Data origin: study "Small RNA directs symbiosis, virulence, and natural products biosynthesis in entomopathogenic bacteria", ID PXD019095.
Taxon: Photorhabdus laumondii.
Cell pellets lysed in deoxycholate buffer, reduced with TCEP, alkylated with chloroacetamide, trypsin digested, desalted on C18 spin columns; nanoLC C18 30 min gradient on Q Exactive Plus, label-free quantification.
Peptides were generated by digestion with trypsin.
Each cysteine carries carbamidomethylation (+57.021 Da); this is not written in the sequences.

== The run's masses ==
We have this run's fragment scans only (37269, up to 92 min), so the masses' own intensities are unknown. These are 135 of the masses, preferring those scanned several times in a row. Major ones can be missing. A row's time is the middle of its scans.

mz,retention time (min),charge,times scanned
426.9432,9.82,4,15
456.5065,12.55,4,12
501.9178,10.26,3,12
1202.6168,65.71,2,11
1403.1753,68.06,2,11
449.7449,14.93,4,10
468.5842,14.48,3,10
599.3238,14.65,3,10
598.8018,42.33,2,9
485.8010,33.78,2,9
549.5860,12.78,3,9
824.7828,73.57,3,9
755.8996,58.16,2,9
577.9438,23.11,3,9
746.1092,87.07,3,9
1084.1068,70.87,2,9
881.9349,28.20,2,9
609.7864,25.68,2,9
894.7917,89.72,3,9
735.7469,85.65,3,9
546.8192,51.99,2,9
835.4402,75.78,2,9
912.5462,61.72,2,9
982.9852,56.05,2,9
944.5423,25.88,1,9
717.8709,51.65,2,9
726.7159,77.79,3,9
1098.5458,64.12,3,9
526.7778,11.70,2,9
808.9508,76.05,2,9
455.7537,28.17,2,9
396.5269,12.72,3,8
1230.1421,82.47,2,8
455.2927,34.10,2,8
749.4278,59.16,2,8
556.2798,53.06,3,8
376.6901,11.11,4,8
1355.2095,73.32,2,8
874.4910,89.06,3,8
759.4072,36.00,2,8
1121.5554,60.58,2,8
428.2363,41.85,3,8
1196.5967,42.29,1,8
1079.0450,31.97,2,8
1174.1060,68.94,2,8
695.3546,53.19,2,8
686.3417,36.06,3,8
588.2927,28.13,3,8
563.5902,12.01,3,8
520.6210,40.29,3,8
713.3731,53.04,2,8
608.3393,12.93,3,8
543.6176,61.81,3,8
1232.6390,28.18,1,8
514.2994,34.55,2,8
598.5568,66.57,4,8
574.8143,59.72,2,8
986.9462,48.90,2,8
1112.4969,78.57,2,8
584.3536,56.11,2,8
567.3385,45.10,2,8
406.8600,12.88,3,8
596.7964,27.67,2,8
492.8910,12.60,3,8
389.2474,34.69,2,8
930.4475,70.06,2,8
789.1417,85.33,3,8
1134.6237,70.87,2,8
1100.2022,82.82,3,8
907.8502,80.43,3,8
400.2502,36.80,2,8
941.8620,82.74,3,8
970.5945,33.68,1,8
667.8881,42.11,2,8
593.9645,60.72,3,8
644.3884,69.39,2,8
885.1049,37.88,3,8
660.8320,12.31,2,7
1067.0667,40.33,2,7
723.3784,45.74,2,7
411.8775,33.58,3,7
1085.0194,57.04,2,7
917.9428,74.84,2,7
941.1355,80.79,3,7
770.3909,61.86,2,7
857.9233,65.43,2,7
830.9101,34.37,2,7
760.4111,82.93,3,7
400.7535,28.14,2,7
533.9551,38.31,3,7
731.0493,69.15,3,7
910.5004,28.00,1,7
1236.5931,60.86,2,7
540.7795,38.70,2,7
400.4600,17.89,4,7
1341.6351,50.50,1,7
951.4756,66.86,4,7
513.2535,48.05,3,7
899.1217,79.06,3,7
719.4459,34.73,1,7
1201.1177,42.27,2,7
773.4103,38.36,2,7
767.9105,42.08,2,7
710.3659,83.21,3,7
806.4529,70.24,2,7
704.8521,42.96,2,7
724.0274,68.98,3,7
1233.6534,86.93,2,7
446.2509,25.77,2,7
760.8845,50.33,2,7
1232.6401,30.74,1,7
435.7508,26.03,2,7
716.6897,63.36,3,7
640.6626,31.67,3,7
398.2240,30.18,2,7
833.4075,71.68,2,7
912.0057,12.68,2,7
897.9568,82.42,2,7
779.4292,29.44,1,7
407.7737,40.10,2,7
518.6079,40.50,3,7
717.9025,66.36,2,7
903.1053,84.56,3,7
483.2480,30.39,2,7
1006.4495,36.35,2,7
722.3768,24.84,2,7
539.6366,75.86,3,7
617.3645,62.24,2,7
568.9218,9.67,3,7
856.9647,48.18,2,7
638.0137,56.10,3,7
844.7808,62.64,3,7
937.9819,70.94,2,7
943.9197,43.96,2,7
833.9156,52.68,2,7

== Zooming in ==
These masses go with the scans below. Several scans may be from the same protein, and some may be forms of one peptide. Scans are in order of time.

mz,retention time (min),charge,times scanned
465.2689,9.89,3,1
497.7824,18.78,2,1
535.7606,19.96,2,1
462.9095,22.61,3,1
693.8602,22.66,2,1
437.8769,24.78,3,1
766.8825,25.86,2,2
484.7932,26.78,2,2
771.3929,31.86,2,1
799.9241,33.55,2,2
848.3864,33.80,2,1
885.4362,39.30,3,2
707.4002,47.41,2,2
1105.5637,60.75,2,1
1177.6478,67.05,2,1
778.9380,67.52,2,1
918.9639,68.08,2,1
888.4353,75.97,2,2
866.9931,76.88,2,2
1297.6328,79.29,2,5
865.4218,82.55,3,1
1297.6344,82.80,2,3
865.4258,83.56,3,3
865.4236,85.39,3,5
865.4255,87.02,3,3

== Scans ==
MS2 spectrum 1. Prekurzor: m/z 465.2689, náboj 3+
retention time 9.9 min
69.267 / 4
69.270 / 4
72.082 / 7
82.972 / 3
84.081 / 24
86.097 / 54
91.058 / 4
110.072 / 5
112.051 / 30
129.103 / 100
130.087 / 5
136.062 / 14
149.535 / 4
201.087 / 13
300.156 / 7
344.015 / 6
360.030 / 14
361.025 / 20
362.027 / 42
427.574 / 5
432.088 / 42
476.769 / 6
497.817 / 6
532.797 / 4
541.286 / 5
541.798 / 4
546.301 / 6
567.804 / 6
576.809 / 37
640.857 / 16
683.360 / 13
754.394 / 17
Assignment: IKAEVVAHGRGEK (99%)
Fragment matches: y5 (546.30), y6 (683.36), y7 (754.39), y9²⁺ (476.77), y10²⁺ (541.29), y11²⁺ (576.81), y12²⁺ (640.86), y12³⁺ (427.57), y1-H2O (129.10), y1-NH3 (130.09), y11-H2O²⁺ (567.80), int. AEV (300.16), imm V (72.08), imm K-NH3 (84.08), imm L/I (86.10), imm H (110.07)

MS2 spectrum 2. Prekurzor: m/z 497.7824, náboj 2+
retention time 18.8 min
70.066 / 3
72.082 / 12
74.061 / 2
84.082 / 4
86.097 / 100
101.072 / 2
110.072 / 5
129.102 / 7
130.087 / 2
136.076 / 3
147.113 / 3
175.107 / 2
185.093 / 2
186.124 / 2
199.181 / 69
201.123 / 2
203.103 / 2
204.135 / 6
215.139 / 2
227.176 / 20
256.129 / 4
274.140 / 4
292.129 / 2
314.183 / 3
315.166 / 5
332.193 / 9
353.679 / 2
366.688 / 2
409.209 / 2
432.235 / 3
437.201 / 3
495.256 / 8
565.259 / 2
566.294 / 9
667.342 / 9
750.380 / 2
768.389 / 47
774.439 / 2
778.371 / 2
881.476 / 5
Assignment: IITTAYQGK (99%)
Fragment matches: y1 (147.11), y2 (204.14), y3 (332.19), y4 (495.26), y5 (566.29), y6 (667.34), y7 (768.39), y8 (881.48), b2 (227.18), y1-H2O (129.10), y1-NH3 (130.09), y2-H2O (186.12), y3-H2O (314.18), y3-NH3 (315.17), y7-H2O (750.38), y8-H2O²⁺ (432.24), a2 (199.18), int. TT-CO (175.11), int. TT-H2O (185.09), int. TT (203.10), int. IT (215.14), int. TTA-H2O (256.13), int. TTA (274.14), int. YQ (292.13), int. TTAY (437.20), imm T (74.06), imm K-NH3 (84.08), imm L/I (86.10), imm Q (101.07), imm Y (136.08)

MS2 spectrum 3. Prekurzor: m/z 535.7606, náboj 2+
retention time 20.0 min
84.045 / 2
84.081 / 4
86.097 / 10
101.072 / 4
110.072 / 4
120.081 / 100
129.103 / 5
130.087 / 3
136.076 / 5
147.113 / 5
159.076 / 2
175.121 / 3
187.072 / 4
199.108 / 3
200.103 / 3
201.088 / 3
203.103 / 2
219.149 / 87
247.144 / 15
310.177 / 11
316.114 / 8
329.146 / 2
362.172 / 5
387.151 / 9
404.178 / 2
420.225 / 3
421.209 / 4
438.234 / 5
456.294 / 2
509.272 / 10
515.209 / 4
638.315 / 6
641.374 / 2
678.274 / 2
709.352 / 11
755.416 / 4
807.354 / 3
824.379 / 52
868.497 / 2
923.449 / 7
Assignment: FVDAEAQYK (99%)
Fragment matches: y1 (147.11), y2 (310.18), y3 (438.23), y4 (509.27), y5 (638.32), y6 (709.35), y7 (824.38), y8 (923.45), b2 (247.14), b3 (362.17), y1-H2O (129.10), y1-NH3 (130.09), y3-H2O (420.23), y3-NH3 (421.21), y7-NH3 (807.35), y7-NH3²⁺ (404.18), a2 (219.15), int. DA-CO (159.08), int. DA (187.07), int. AQ (200.10), int. AE (201.09), int. DAE (316.11), int. EAQ (329.15), int. DAEA (387.15), imm E-H2O (84.05), imm K-NH3 (84.08), imm Q (101.07), imm F (120.08), imm Y (136.08)
Another precursor seems to contribute: TTINGQPALR/2 at m/z 535.80, with y1 (175.12), b2 (203.10), y4 (456.29), y6 (641.37), y7 (755.42), y8 (868.50)

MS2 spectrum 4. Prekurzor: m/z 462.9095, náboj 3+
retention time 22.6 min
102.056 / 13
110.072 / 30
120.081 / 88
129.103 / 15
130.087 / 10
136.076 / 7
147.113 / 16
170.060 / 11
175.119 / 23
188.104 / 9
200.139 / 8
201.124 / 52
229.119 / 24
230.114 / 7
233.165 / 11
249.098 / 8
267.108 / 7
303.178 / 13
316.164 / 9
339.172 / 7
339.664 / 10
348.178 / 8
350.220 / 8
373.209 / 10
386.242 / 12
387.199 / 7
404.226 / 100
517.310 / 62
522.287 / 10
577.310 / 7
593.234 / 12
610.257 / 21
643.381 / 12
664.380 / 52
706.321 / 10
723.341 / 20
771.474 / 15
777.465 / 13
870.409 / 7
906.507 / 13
Assignment: NTQHEIFITQR (99%)
Fragment matches: y1 (175.12), y2 (303.18), y3 (404.23), y4 (517.31), y5 (664.38), y6 (777.47), y7 (906.51), y8²⁺ (522.29), b5 (610.26), b6 (723.34), b7 (870.41), y3-NH3 (387.20), y9-H2O²⁺ (577.31), b5-NH3 (593.23), b6-NH3 (706.32), a2 (188.10), a3 (316.16), int. TQ (230.11), int. HE-H2O (249.10), int. HE (267.11), imm E (102.06), imm H (110.07), imm F (120.08)

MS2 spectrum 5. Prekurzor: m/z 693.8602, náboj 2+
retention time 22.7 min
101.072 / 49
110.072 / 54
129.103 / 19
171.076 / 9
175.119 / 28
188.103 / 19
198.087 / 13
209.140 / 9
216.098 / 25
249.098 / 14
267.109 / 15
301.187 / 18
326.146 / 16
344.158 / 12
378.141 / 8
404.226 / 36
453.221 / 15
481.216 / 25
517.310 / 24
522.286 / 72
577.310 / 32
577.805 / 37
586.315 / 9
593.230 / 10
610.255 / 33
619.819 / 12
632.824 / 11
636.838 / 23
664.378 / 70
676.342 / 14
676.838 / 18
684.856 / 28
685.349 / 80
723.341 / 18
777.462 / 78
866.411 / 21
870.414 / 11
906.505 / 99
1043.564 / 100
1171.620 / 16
The same neutral mass as scan 4, in a different charge state and at about the same time. The peaks in common include scan 4's b7, y1, y3, y4, y5, y6, y7 and y8²⁺.
Assignment: NTQHEIFITQR (99%)
Fragment matches: y1 (175.12), y3 (404.23), y4 (517.31), y5 (664.38), y6 (777.46), y7 (906.51), y8 (1043.56), y8²⁺ (522.29), y9 (1171.62), y9²⁺ (586.32), y10²⁺ (636.84), b2 (216.10), b3 (344.16), b4 (481.22), b5 (610.26), b6 (723.34), b7 (870.41), y9-H2O²⁺ (577.31), y9-NH3²⁺ (577.81), b2-H2O (198.09), b3-H2O (326.15), b5-NH3 (593.23), a2 (188.10), a4 (453.22), precursor-H2O²⁺ (684.86), precursor-NH3²⁺ (685.35), int. HE-H2O (249.10), int. HE (267.11), imm Q (101.07), imm H (110.07)

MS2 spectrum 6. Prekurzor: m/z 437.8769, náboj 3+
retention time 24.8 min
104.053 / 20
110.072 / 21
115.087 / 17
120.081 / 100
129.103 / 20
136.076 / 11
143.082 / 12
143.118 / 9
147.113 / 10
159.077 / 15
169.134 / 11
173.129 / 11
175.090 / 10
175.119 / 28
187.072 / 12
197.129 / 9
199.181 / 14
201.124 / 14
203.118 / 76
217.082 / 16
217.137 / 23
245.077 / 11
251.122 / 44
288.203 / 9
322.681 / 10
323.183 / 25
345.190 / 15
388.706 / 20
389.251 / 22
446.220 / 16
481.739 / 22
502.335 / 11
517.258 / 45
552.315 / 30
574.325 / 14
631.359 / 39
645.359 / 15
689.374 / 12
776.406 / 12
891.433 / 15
Assignment: FMAADSHYTIR (99%)
Fragment matches: y1 (175.12), y2 (288.20), y3 (389.25), y4 (552.32), y5 (689.37), y5²⁺ (345.19), y6 (776.41), y6²⁺ (388.71), y7 (891.43), y7²⁺ (446.22), y8²⁺ (481.74), y9²⁺ (517.26), a2 (251.12), int. AA-CO (115.09), int. AA (143.08), int. AD-CO (159.08), int. AD (187.07), imm M (104.05), imm H (110.07), imm F (120.08), imm Y (136.08)

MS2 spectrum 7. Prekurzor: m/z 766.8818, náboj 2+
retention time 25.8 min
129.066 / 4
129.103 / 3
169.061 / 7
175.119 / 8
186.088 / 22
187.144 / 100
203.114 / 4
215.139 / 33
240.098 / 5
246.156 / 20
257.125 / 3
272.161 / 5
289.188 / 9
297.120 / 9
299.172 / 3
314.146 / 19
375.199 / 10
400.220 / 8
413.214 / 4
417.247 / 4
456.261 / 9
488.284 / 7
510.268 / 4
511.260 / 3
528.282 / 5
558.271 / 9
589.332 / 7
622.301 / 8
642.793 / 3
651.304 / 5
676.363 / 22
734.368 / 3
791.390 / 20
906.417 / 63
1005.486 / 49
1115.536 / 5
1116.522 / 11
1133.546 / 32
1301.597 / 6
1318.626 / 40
Assignment: TIGQQVDDSTLEAR (99%)
Fragment matches: y1 (175.12), y2 (246.16), y3 (375.20), y4 (488.28), y5 (589.33), y6 (676.36), y7 (791.39), y8 (906.42), y9 (1005.49), y10 (1133.55), y12 (1318.63), b2 (215.14), b3 (272.16), b4 (400.22), b5 (528.28), y10-H2O (1115.54), y10-NH3 (1116.52), y10-H2O²⁺ (558.27), y11-H2O²⁺ (622.30), y12-NH3 (1301.60), y12-NH3²⁺ (651.30), b5-H2O (510.27), a2 (187.14), int. GQ (186.09), int. QQ (257.13), int. IGQ (299.17), int. GQQ (314.15), int. GQQV (413.21)

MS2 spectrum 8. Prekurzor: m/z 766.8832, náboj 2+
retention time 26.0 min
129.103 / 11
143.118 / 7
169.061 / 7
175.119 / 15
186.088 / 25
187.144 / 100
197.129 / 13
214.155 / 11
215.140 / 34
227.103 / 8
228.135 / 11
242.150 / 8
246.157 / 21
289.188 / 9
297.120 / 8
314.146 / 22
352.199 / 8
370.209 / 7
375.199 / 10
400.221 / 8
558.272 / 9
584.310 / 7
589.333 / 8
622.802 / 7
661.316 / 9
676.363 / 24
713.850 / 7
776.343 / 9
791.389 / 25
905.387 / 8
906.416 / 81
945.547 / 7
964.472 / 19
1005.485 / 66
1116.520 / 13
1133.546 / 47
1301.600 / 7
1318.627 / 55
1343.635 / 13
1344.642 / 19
Same precursor as scan 7 and at about the same time. Recurring here: that scan's y3, y5, y6, y7, y8, y9, y10 and y12.
Assignment: TIGQQVDDSTLEAR (99%)
Fragment matches: y1 (175.12), y2 (246.16), y3 (375.20), y5 (589.33), y6 (676.36), y7 (791.39), y8 (906.42), y9 (1005.49), y10 (1133.55), y12 (1318.63), b2 (215.14), b4 (400.22), y10-NH3 (1116.52), y10-H2O²⁺ (558.27), y12-NH3 (1301.60), b2-H2O (197.13), a2 (187.14), int. GQ (186.09), int. QV (228.14), int. GQQ (314.15)

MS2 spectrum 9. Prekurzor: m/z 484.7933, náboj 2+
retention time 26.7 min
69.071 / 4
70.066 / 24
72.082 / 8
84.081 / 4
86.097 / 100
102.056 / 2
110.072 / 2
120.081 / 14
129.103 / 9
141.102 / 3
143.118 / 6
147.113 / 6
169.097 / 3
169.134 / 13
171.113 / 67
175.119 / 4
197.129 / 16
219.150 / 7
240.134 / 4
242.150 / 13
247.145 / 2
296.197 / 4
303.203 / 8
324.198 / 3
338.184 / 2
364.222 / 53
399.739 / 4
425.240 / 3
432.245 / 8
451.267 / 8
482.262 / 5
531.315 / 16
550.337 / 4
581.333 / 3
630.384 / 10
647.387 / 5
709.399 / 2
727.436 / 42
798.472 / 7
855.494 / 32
Assignment: IGAPVVEGVK (99%)
Fragment matches: y1 (147.11), y3 (303.20), y4 (432.25), y5 (531.32), y6 (630.38), y7 (727.44), y7²⁺ (364.22), y8 (798.47), y8²⁺ (399.74), y9 (855.49), b2 (171.11), b3 (242.15), y1-H2O (129.10), a2 (143.12), int. AP-CO (141.10), int. AP (169.10), int. PV-CO (169.13), int. PV (197.13), int. PVV (296.20), int. PVVE (425.24), int. PVVEG (482.26), int. PVVEGV (581.33), imm P (70.07), imm V (72.08), imm K-NH3 (84.08), imm L/I (86.10), imm E (102.06)

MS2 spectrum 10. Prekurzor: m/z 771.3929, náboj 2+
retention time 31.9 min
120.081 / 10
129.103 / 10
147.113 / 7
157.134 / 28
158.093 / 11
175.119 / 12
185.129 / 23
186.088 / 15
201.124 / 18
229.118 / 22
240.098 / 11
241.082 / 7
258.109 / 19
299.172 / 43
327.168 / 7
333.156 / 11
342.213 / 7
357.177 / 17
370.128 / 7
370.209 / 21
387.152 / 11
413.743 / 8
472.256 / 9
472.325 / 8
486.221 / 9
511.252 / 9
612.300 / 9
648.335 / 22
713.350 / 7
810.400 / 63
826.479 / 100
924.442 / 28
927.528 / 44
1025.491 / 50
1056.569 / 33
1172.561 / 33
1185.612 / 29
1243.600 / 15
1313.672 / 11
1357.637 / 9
Assignment: VEQEETPEQALIR (99%)
Fragment matches: y1 (175.12), y4 (472.33), y7 (826.48), y7²⁺ (413.74), y8 (927.53), y9 (1056.57), y10 (1185.61), y11 (1313.67), b2 (229.12), b3 (357.18), b4 (486.22), y1-NH3 (158.09), y11-H2O²⁺ (648.34), y12-NH3²⁺ (713.35), a2 (201.12), int. AL-CO (157.13), int. AL (185.13), int. EQ-H2O (240.10), int. EQ (258.11), int. EQE (387.15)

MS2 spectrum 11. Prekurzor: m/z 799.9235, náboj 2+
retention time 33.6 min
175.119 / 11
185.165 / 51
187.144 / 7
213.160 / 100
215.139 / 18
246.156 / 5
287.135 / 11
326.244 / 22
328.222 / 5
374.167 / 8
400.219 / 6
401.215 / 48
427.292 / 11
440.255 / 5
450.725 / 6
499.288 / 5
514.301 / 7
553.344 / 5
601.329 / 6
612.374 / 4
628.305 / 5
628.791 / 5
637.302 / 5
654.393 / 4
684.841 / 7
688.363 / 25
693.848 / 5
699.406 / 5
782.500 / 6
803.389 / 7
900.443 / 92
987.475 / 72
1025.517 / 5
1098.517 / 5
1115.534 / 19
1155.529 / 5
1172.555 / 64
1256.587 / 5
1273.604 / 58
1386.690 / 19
Assignment: VLLTGQSPDSSLPER (99%)
Fragment matches: y1 (175.12), y3 (401.22), y4 (514.30), y5 (601.33), y6 (688.36), y7 (803.39), y8 (900.44), y8²⁺ (450.73), y9 (987.48), y10 (1115.53), y11 (1172.56), y12 (1273.60), y12²⁺ (637.30), y13 (1386.69), y13²⁺ (693.85), b2 (213.16), b3 (326.24), b4 (427.29), b6 (612.37), b7 (699.41), y2-NH3 (287.14), y10-NH3 (1098.52), y11-NH3 (1155.53), y12-NH3 (1256.59), y12-H2O²⁺ (628.31), y12-NH3²⁺ (628.79), y13-H2O²⁺ (684.84), a2 (185.17), int. LT-CO (187.14), int. LT (215.14), int. LLT (328.22), int. TGQS (374.17), int. LTGQ (400.22)

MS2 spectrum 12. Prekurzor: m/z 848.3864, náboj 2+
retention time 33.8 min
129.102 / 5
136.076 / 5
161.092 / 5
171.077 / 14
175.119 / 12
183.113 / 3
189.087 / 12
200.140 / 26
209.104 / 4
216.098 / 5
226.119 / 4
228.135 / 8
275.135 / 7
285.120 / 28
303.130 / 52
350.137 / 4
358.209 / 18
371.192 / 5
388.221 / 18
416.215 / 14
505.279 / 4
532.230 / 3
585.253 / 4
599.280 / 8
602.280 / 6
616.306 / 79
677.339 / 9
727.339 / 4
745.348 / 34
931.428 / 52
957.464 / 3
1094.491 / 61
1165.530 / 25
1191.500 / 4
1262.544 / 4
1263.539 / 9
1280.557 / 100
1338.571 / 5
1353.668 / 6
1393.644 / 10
Assignment: HADAHMGGVWEFPGGK (90%)
Fragment matches: y4 (358.21), y5 (505.28), b2 (209.10), b5 (532.23), b11 (1191.50), b12 (1338.57), y1-H2O (129.10), y6-H2O (616.31)

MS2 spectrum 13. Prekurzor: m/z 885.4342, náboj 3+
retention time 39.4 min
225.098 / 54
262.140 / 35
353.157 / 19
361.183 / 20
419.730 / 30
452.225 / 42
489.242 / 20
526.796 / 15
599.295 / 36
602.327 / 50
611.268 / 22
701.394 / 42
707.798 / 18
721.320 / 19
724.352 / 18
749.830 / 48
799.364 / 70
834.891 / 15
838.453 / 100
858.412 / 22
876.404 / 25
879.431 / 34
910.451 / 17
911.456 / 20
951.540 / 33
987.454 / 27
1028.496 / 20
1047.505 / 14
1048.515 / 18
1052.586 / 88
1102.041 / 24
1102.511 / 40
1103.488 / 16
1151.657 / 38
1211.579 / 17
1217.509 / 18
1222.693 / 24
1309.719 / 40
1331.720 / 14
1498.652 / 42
Assignment: unassigned

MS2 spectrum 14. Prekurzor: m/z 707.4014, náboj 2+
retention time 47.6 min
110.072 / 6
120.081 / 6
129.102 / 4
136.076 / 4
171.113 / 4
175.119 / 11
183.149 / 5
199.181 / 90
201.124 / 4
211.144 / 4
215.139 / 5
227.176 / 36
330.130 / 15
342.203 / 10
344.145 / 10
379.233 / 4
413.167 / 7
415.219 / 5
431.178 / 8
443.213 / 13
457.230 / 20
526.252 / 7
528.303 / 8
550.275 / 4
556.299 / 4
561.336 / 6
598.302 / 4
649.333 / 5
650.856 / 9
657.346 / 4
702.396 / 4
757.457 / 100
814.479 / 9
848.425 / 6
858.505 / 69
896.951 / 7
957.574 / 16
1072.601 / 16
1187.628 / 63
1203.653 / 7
Assignment: LIDDVTPVSSVIR (99%)
Fragment matches: y1 (175.12), y5 (561.34), y7 (757.46), y7²⁺ (379.23), y8 (858.51), y9 (957.57), y10 (1072.60), y11 (1187.63), y12²⁺ (650.86), b2 (227.18), b3 (342.20), b4 (457.23), b5 (556.30), b6 (657.35), a2 (199.18), a5 (528.30), int. VT (201.12), int. DDV (330.13), int. IDD (344.15), int. DDVT (431.18), int. IDDV (443.21)

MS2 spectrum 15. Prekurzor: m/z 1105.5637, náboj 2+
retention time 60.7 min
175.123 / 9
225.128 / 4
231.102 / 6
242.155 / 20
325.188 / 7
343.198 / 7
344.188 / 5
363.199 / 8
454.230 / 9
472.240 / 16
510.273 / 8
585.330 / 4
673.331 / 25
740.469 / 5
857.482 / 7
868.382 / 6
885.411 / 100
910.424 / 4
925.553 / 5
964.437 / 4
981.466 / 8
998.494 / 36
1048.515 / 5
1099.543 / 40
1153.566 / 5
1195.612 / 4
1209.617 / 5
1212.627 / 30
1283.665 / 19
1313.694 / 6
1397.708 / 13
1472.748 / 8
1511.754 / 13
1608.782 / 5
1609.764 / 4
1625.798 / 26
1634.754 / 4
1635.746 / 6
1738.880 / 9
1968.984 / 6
Assignment: IQTEINNNALTLPDYFTSR (99%)
Fragment matches: y3 (363.20), y4 (510.27), y5 (673.33), y7 (885.41), y9 (1099.54), y11 (1283.67), y12 (1397.71), y13 (1511.75), y14 (1625.80), y15 (1738.88), y17 (1968.98), b3 (343.20), b4 (472.24), b5 (585.33), b9 (998.49), b11 (1212.63), y7-NH3 (868.38), y14-NH3 (1608.78), b3-H2O (325.19), b4-H2O (454.23), b8-NH3 (910.42), b9-NH3 (981.47), b11-NH3 (1195.61), int. TE (231.10), int. TEI (344.19), y14-NH3 M+1 (1609.76)

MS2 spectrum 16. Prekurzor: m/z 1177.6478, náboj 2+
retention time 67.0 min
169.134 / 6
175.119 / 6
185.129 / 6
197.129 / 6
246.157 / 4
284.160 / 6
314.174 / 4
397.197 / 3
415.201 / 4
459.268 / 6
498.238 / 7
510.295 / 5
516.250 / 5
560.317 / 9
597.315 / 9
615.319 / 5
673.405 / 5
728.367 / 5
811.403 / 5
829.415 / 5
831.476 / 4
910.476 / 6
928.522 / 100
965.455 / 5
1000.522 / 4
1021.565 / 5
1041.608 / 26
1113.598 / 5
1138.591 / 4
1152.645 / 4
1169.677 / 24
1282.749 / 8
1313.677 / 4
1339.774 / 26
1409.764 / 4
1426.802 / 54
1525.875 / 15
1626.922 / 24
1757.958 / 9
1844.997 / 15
Assignment: LAEPVSMTVSGLQLPGTLTGGVAR (99%)
Fragment matches: y1 (175.12), y2 (246.16), y5 (459.27), y6 (560.32), y7 (673.41), y9 (831.48), y10 (928.52), y11 (1041.61), y12 (1169.68), y13 (1282.75), y14 (1339.77), y16 (1525.88), y17 (1626.92), y18 (1757.96), y19 (1845.00), b2 (185.13), b3 (314.17), b5 (510.30), b7 (728.37), b8 (829.42), b13 (1313.68), y12-NH3 (1152.65), b8-H2O (811.40), b9-H2O (910.48), int. PV-CO (169.13), int. PV (197.13), int. PVS (284.16), int. PVSM (415.20), int. PVSMT (516.25), int. PVSMTV (615.32)

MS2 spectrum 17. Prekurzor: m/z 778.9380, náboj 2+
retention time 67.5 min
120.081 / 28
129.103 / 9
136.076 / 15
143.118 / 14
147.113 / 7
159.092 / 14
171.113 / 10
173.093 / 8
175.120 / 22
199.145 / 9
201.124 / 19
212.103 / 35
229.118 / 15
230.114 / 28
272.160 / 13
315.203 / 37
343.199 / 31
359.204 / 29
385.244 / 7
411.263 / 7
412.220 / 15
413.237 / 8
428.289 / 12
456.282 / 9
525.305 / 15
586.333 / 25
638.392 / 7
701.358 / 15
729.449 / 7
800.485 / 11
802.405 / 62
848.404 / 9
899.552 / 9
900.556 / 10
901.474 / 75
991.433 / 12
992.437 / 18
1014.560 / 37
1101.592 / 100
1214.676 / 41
Assignment: ATGLLSLVTDNLPSR (99%)
Fragment matches: y1 (175.12), y3 (359.20), y5 (586.33), y6 (701.36), y7 (802.41), y8 (901.47), y9 (1014.56), y10 (1101.59), y11 (1214.68), b2 (173.09), b3 (230.11), b4 (343.20), b5 (456.28), b3-H2O (212.10), b6-H2O (525.31), b7-H2O (638.39), a4 (315.20), a5 (428.29), int. GL-CO (143.12), int. GL (171.11), int. LS (201.12), int. TGL (272.16), int. TGLL (385.24), int. NLPS (412.22)

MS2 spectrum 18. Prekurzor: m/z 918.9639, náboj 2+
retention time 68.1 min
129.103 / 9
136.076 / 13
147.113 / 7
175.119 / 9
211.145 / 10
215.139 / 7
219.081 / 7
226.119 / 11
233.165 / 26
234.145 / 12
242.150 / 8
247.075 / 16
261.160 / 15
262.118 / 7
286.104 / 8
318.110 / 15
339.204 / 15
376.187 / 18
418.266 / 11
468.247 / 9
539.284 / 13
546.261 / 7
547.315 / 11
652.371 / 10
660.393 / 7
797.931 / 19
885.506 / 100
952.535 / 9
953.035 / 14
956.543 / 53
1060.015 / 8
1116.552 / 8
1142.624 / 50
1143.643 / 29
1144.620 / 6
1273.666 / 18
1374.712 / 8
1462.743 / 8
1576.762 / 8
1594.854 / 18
Assignment: no confident match

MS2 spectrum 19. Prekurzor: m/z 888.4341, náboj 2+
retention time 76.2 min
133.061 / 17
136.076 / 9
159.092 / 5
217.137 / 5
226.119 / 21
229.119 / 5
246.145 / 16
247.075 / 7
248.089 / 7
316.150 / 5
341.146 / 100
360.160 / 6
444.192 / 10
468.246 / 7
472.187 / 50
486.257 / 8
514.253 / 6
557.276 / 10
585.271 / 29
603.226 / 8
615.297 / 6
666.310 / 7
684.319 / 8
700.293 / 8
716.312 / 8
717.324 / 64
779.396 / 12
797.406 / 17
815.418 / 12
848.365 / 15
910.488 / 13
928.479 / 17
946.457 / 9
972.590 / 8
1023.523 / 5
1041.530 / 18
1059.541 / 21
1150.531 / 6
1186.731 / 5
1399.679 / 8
Assignment: no reliable match

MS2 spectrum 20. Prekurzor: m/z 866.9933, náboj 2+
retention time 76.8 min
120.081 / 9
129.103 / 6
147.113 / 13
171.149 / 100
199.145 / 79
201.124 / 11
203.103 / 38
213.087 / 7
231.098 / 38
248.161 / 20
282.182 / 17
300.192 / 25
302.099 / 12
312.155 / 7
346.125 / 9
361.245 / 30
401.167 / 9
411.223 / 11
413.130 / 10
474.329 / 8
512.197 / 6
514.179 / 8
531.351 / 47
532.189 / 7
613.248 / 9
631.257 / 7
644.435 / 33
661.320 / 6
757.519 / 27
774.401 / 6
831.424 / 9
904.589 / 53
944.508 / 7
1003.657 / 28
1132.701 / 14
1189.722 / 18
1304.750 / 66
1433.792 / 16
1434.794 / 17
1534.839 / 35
Assignment: VVTEN(deam)GEVFLLGILTK (99%)
Fragment matches: y1 (147.11), y2 (248.16), y3 (361.25), y4 (474.33), y5 (531.35), y6 (644.44), y7 (757.52), y8 (904.59), y9 (1003.66), y10 (1132.70), y11 (1189.72), y12 (1304.75), y13 (1433.79), y14 (1534.84), b2 (199.15), b3 (300.19), y1-H2O (129.10), b3-H2O (282.18), b4-H2O (411.22), a2 (171.15), int. VT (201.12), int. TE-CO (203.10), int. TE-H2O (213.09), int. TE (231.10), int. EN(deam)G (302.10), int. TEN(deam) (346.13), int. N(deam)GEV (401.17), imm F (120.08), y13 M+1 (1434.79)

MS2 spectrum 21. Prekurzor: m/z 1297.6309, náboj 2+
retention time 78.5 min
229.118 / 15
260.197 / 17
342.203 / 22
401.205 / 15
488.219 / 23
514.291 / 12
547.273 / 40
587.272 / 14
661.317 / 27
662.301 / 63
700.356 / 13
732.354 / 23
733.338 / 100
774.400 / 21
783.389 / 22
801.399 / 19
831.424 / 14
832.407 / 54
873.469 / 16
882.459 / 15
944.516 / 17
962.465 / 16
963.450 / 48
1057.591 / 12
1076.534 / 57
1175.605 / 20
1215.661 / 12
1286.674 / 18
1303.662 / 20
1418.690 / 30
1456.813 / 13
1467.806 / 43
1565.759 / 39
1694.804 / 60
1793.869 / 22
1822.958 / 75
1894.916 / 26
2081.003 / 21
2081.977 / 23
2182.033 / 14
Assignment: LDIATGETVEFDQVLMVAN(deam)GDDIK (98%)
Fragment matches: y2 (260.20), y5 (547.27), y6 (662.30), y7 (733.34), y8 (832.41), y9 (963.45), y10 (1076.53), y11 (1175.61), y12 (1303.66), y13 (1418.69), y14 (1565.76), y14²⁺ (783.39), y15 (1694.80), y16 (1793.87), y17 (1894.92), y19 (2081.00), y20 (2182.03), b2 (229.12), b3 (342.20), b5 (514.29), b7 (700.36), b8 (801.40), b9-H2O (882.46), int. DIAT (401.21), y19 M+1 (2081.98)

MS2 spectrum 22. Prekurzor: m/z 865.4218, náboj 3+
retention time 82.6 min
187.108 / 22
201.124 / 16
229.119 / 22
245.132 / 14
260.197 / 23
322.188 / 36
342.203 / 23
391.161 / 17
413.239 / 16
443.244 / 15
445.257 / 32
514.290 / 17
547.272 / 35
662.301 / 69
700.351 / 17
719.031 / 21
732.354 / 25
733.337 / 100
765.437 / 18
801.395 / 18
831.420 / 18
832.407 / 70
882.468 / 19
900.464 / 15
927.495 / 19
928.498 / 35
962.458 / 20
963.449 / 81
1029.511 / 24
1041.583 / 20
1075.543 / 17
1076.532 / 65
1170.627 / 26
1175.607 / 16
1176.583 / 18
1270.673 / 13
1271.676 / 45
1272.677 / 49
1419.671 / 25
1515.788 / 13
Same neutral mass as scan 21, at another charge, but 4 min later. Recurring here: scan 21's y2, y5, y6, y7, y8, y9, y10 and y11.
Assignment: LDIATGETVEFDQVLMVAN(deam)GDDIK (90%)
Fragment matches: y2 (260.20), y5 (547.27), y6 (662.30), y7 (733.34), y8 (832.41), y9 (963.45), y10 (1076.53), y11 (1175.61), b2 (229.12), b3 (342.20), b4 (413.24), b5 (514.29), b7 (700.35), b8 (801.40), b9 (900.46), b10 (1029.51), b11 (1176.58), b13 (1419.67), b9-H2O (882.47), a2 (201.12), int. LM (245.13), int. FDQ (391.16)

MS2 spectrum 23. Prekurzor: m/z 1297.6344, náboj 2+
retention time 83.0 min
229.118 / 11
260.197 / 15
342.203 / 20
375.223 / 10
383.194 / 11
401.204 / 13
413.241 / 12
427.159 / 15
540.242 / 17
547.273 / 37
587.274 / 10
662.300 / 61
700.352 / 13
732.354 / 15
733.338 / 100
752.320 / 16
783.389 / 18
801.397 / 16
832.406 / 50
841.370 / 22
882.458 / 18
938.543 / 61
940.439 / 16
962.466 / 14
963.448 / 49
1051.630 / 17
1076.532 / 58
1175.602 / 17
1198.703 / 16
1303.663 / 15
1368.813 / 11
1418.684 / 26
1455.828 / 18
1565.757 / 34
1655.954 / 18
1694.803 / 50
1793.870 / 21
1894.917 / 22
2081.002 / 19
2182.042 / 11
Same precursor as scan 21, but 5 min later. Recurring here: scan 21's y12, y13, y14, y14²⁺, y15, y16, y17 and y20.
Assignment: LDIATGETVEFDQVLMVAN(deam)GDDIK (99%)
Fragment matches: y2 (260.20), y3 (375.22), y5 (547.27), y6 (662.30), y7 (733.34), y8 (832.41), y9 (963.45), y10 (1076.53), y11 (1175.60), y12 (1303.66), y13 (1418.68), y14 (1565.76), y14²⁺ (783.39), y15 (1694.80), y16 (1793.87), y17 (1894.92), y20 (2182.04), b2 (229.12), b3 (342.20), b4 (413.24), b7 (700.35), b8 (801.40), b9-H2O (882.46), int. DIAT (401.20)

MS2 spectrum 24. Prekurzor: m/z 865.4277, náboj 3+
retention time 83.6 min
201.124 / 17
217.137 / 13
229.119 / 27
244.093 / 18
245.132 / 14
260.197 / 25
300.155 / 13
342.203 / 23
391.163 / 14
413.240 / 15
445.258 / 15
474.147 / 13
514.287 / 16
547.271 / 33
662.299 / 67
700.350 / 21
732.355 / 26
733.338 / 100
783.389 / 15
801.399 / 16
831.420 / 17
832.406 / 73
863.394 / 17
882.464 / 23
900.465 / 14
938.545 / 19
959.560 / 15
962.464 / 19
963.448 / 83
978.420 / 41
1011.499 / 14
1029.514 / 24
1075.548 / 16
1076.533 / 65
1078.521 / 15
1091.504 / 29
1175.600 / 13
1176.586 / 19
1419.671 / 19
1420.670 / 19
Same neutral mass as scan 23, in a different charge state. The peaks in common include that scan's y5, y6, y7, y8, y9, y10, y11 and y14²⁺.
Assignment: LDIATGETVEFDQVLMVAN(deam)GDDIK (99%)
Fragment matches: y2 (260.20), y5 (547.27), y6 (662.30), y7 (733.34), y8 (832.41), y9 (963.45), y10 (1076.53), y11 (1175.60), y14²⁺ (783.39), y20²⁺ (1091.50), b2 (229.12), b3 (342.20), b4 (413.24), b5 (514.29), b7 (700.35), b8 (801.40), b9 (900.47), b10 (1029.51), b11 (1176.59), b13 (1419.67), b9-H2O (882.46), b10-H2O (1011.50), a2 (201.12), int. LM-CO (217.14), int. DQ (244.09), int. LM (245.13), int. DIA (300.16), int. FDQ (391.16), b13 M+1 (1420.67)

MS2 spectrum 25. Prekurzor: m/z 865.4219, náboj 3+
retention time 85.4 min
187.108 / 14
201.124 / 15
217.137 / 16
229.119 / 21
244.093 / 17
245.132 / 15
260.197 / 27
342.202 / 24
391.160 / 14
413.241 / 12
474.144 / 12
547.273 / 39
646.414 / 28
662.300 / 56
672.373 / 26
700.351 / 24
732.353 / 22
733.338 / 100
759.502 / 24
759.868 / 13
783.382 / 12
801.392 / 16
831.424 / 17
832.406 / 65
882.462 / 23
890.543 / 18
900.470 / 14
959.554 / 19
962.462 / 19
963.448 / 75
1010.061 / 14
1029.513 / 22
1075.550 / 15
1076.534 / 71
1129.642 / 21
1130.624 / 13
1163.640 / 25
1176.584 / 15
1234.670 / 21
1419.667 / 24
The same precursor as scan 22, but 3 min later. Recurring here: that scan's b13, y2, y5, y6, y7, y8, y9 and y10.
Assignment: LDIATGETVEFDQVLMVAN(deam)GDDIK (99%)
Fragment matches: y2 (260.20), y5 (547.27), y6 (662.30), y7 (733.34), y8 (832.41), y9 (963.45), y10 (1076.53), y14²⁺ (783.38), b2 (229.12), b3 (342.20), b4 (413.24), b7 (700.35), b8 (801.39), b9 (900.47), b10 (1029.51), b11 (1176.58), b13 (1419.67), b9-H2O (882.46), a2 (201.12), int. LM-CO (217.14), int. DQ (244.09), int. LM (245.13), int. FDQ (391.16)

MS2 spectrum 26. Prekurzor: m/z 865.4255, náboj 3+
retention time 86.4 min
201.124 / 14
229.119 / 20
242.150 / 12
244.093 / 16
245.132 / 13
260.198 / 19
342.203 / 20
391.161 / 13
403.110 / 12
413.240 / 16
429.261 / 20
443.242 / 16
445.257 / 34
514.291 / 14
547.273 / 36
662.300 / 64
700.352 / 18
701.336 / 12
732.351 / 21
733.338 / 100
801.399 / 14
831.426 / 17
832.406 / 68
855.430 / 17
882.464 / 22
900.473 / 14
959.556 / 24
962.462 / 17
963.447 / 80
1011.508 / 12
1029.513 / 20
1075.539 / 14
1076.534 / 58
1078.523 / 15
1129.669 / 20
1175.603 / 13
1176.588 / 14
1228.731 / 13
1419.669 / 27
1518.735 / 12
Same neutral mass as scan 23, at another charge, but 3 min later. The peaks in common include that scan's y2, y5, y6, y7, y8, y9, y10 and y11.
Assignment: LDIATGETVEFDQVLMVAN(deam)GDDIK (99%)
Fragment matches: y2 (260.20), y5 (547.27), y6 (662.30), y7 (733.34), y8 (832.41), y9 (963.45), y10 (1076.53), y11 (1175.60), b2 (229.12), b3 (342.20), b4 (413.24), b5 (514.29), b7 (700.35), b8 (801.40), b9 (900.47), b10 (1029.51), b11 (1176.59), b13 (1419.67), b14 (1518.74), y13-NH3²⁺ (701.34), b9-H2O (882.46), b10-H2O (1011.51), a2 (201.12), int. DQ (244.09), int. LM (245.13), int. FDQ (391.16), int. N(deam)GDD (403.11)

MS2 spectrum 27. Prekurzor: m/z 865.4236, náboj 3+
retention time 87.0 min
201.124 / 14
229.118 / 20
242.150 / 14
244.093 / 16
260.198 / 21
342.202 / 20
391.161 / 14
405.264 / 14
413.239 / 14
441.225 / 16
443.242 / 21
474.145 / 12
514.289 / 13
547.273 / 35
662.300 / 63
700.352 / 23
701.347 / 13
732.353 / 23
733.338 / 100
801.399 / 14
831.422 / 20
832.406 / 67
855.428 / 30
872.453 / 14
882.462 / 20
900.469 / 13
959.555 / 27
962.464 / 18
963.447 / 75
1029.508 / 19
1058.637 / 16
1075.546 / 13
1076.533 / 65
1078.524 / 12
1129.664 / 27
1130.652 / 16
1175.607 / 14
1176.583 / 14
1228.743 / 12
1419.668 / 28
Same neutral mass as scan 21, at another charge, but 9 min later. The peaks in common include that scan's y2, y5, y6, y7, y8, y9, y10 and y11.
Assignment: LDIATGETVEFDQVLMVAN(deam)GDDIK (99%)
Fragment matches: y2 (260.20), y5 (547.27), y6 (662.30), y7 (733.34), y8 (832.41), y9 (963.45), y10 (1076.53), y11 (1175.61), b2 (229.12), b3 (342.20), b4 (413.24), b5 (514.29), b7 (700.35), b8 (801.40), b9 (900.47), b10 (1029.51), b11 (1176.58), b13 (1419.67), b9-H2O (882.46), a2 (201.12), int. DQ (244.09), int. FDQ (391.16), b7 M+1 (701.35)

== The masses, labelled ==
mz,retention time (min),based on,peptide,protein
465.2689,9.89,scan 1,IKAEVVAHGRGEK,rplU
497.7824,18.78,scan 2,IITTAYQGK,yraP
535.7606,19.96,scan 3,FVDAEAQYK,putP
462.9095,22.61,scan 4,NTQHEIFITQR,mutT
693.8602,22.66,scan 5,NTQHEIFITQR,mutT
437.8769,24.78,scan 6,FMAADSHYTIR,putP
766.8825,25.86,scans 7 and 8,TIGQQVDDSTLEAR,yraP
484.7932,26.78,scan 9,IGAPVVEGVK,rplU
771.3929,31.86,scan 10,VEQEETPEQALIR,mutT
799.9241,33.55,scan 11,VLLTGQSPDSSLPER,yraP
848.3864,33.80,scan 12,HADAHMGGVWEFPGGK,mutT
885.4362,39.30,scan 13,unlabelled,-
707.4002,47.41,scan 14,LIDDVTPVSSVIR,ftsP
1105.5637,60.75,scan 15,IQTEINNNALTLPDYFTSR,putP
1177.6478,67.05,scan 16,LAEPVSMTVSGLQLPGTLTGGVAR,ftsP
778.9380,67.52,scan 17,ATGLLSLVTDNLPSR,ftsP
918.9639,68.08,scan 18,unlabelled,-
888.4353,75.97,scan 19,unlabelled,-
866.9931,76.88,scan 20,VVTEN(deam)GEVFLLGILTK,yraP
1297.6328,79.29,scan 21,LDIATGETVEFDQVLMVAN(deam)GDDIK,rplU
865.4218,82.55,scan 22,LDIATGETVEFDQVLMVAN(deam)GDDIK,rplU
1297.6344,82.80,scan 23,LDIATGETVEFDQVLMVAN(deam)GDDIK,rplU
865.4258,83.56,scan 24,LDIATGETVEFDQVLMVAN(deam)GDDIK,rplU
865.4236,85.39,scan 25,LDIATGETVEFDQVLMVAN(deam)GDDIK,rplU
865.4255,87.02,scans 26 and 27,LDIATGETVEFDQVLMVAN(deam)GDDIK,rplU

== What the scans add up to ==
- Scans 1, 9, 21, 22, 23, 24, 25, 26 and 27: 3 peptides of Large ribosomal subunit protein bL21 (rplU, Q7MYX4). These scans cover residues 25-71 of its 102 residues.
- Scans 2, 7, 8, 11 and 20: 4 peptides of Divisome-associated lipoprotein YraP (yraP, A0A6L9JQS6). These scans cover residues 40-53, 70-93 and 149-164 of its 191 residues.
- Scans 3, 6 and 15: 3 peptides of Sodium/proline symporter (putP, A0A6L9JJQ8). These scans cover residues 99-117, 258-268 and 484-492 of its 494 residues.
- Scans 4, 5, 10 and 12: 3 peptides of 8-oxo-dGTP diphosphatase (mutT, A0A6L9JHN7). These scans cover residues 15-54 of its 130 residues.
- Scans 14, 16 and 17: 3 peptides of Cell division protein FtsP (ftsP, Q7N0E3). These scans cover residues 96-119 and 326-353 of its 473 residues.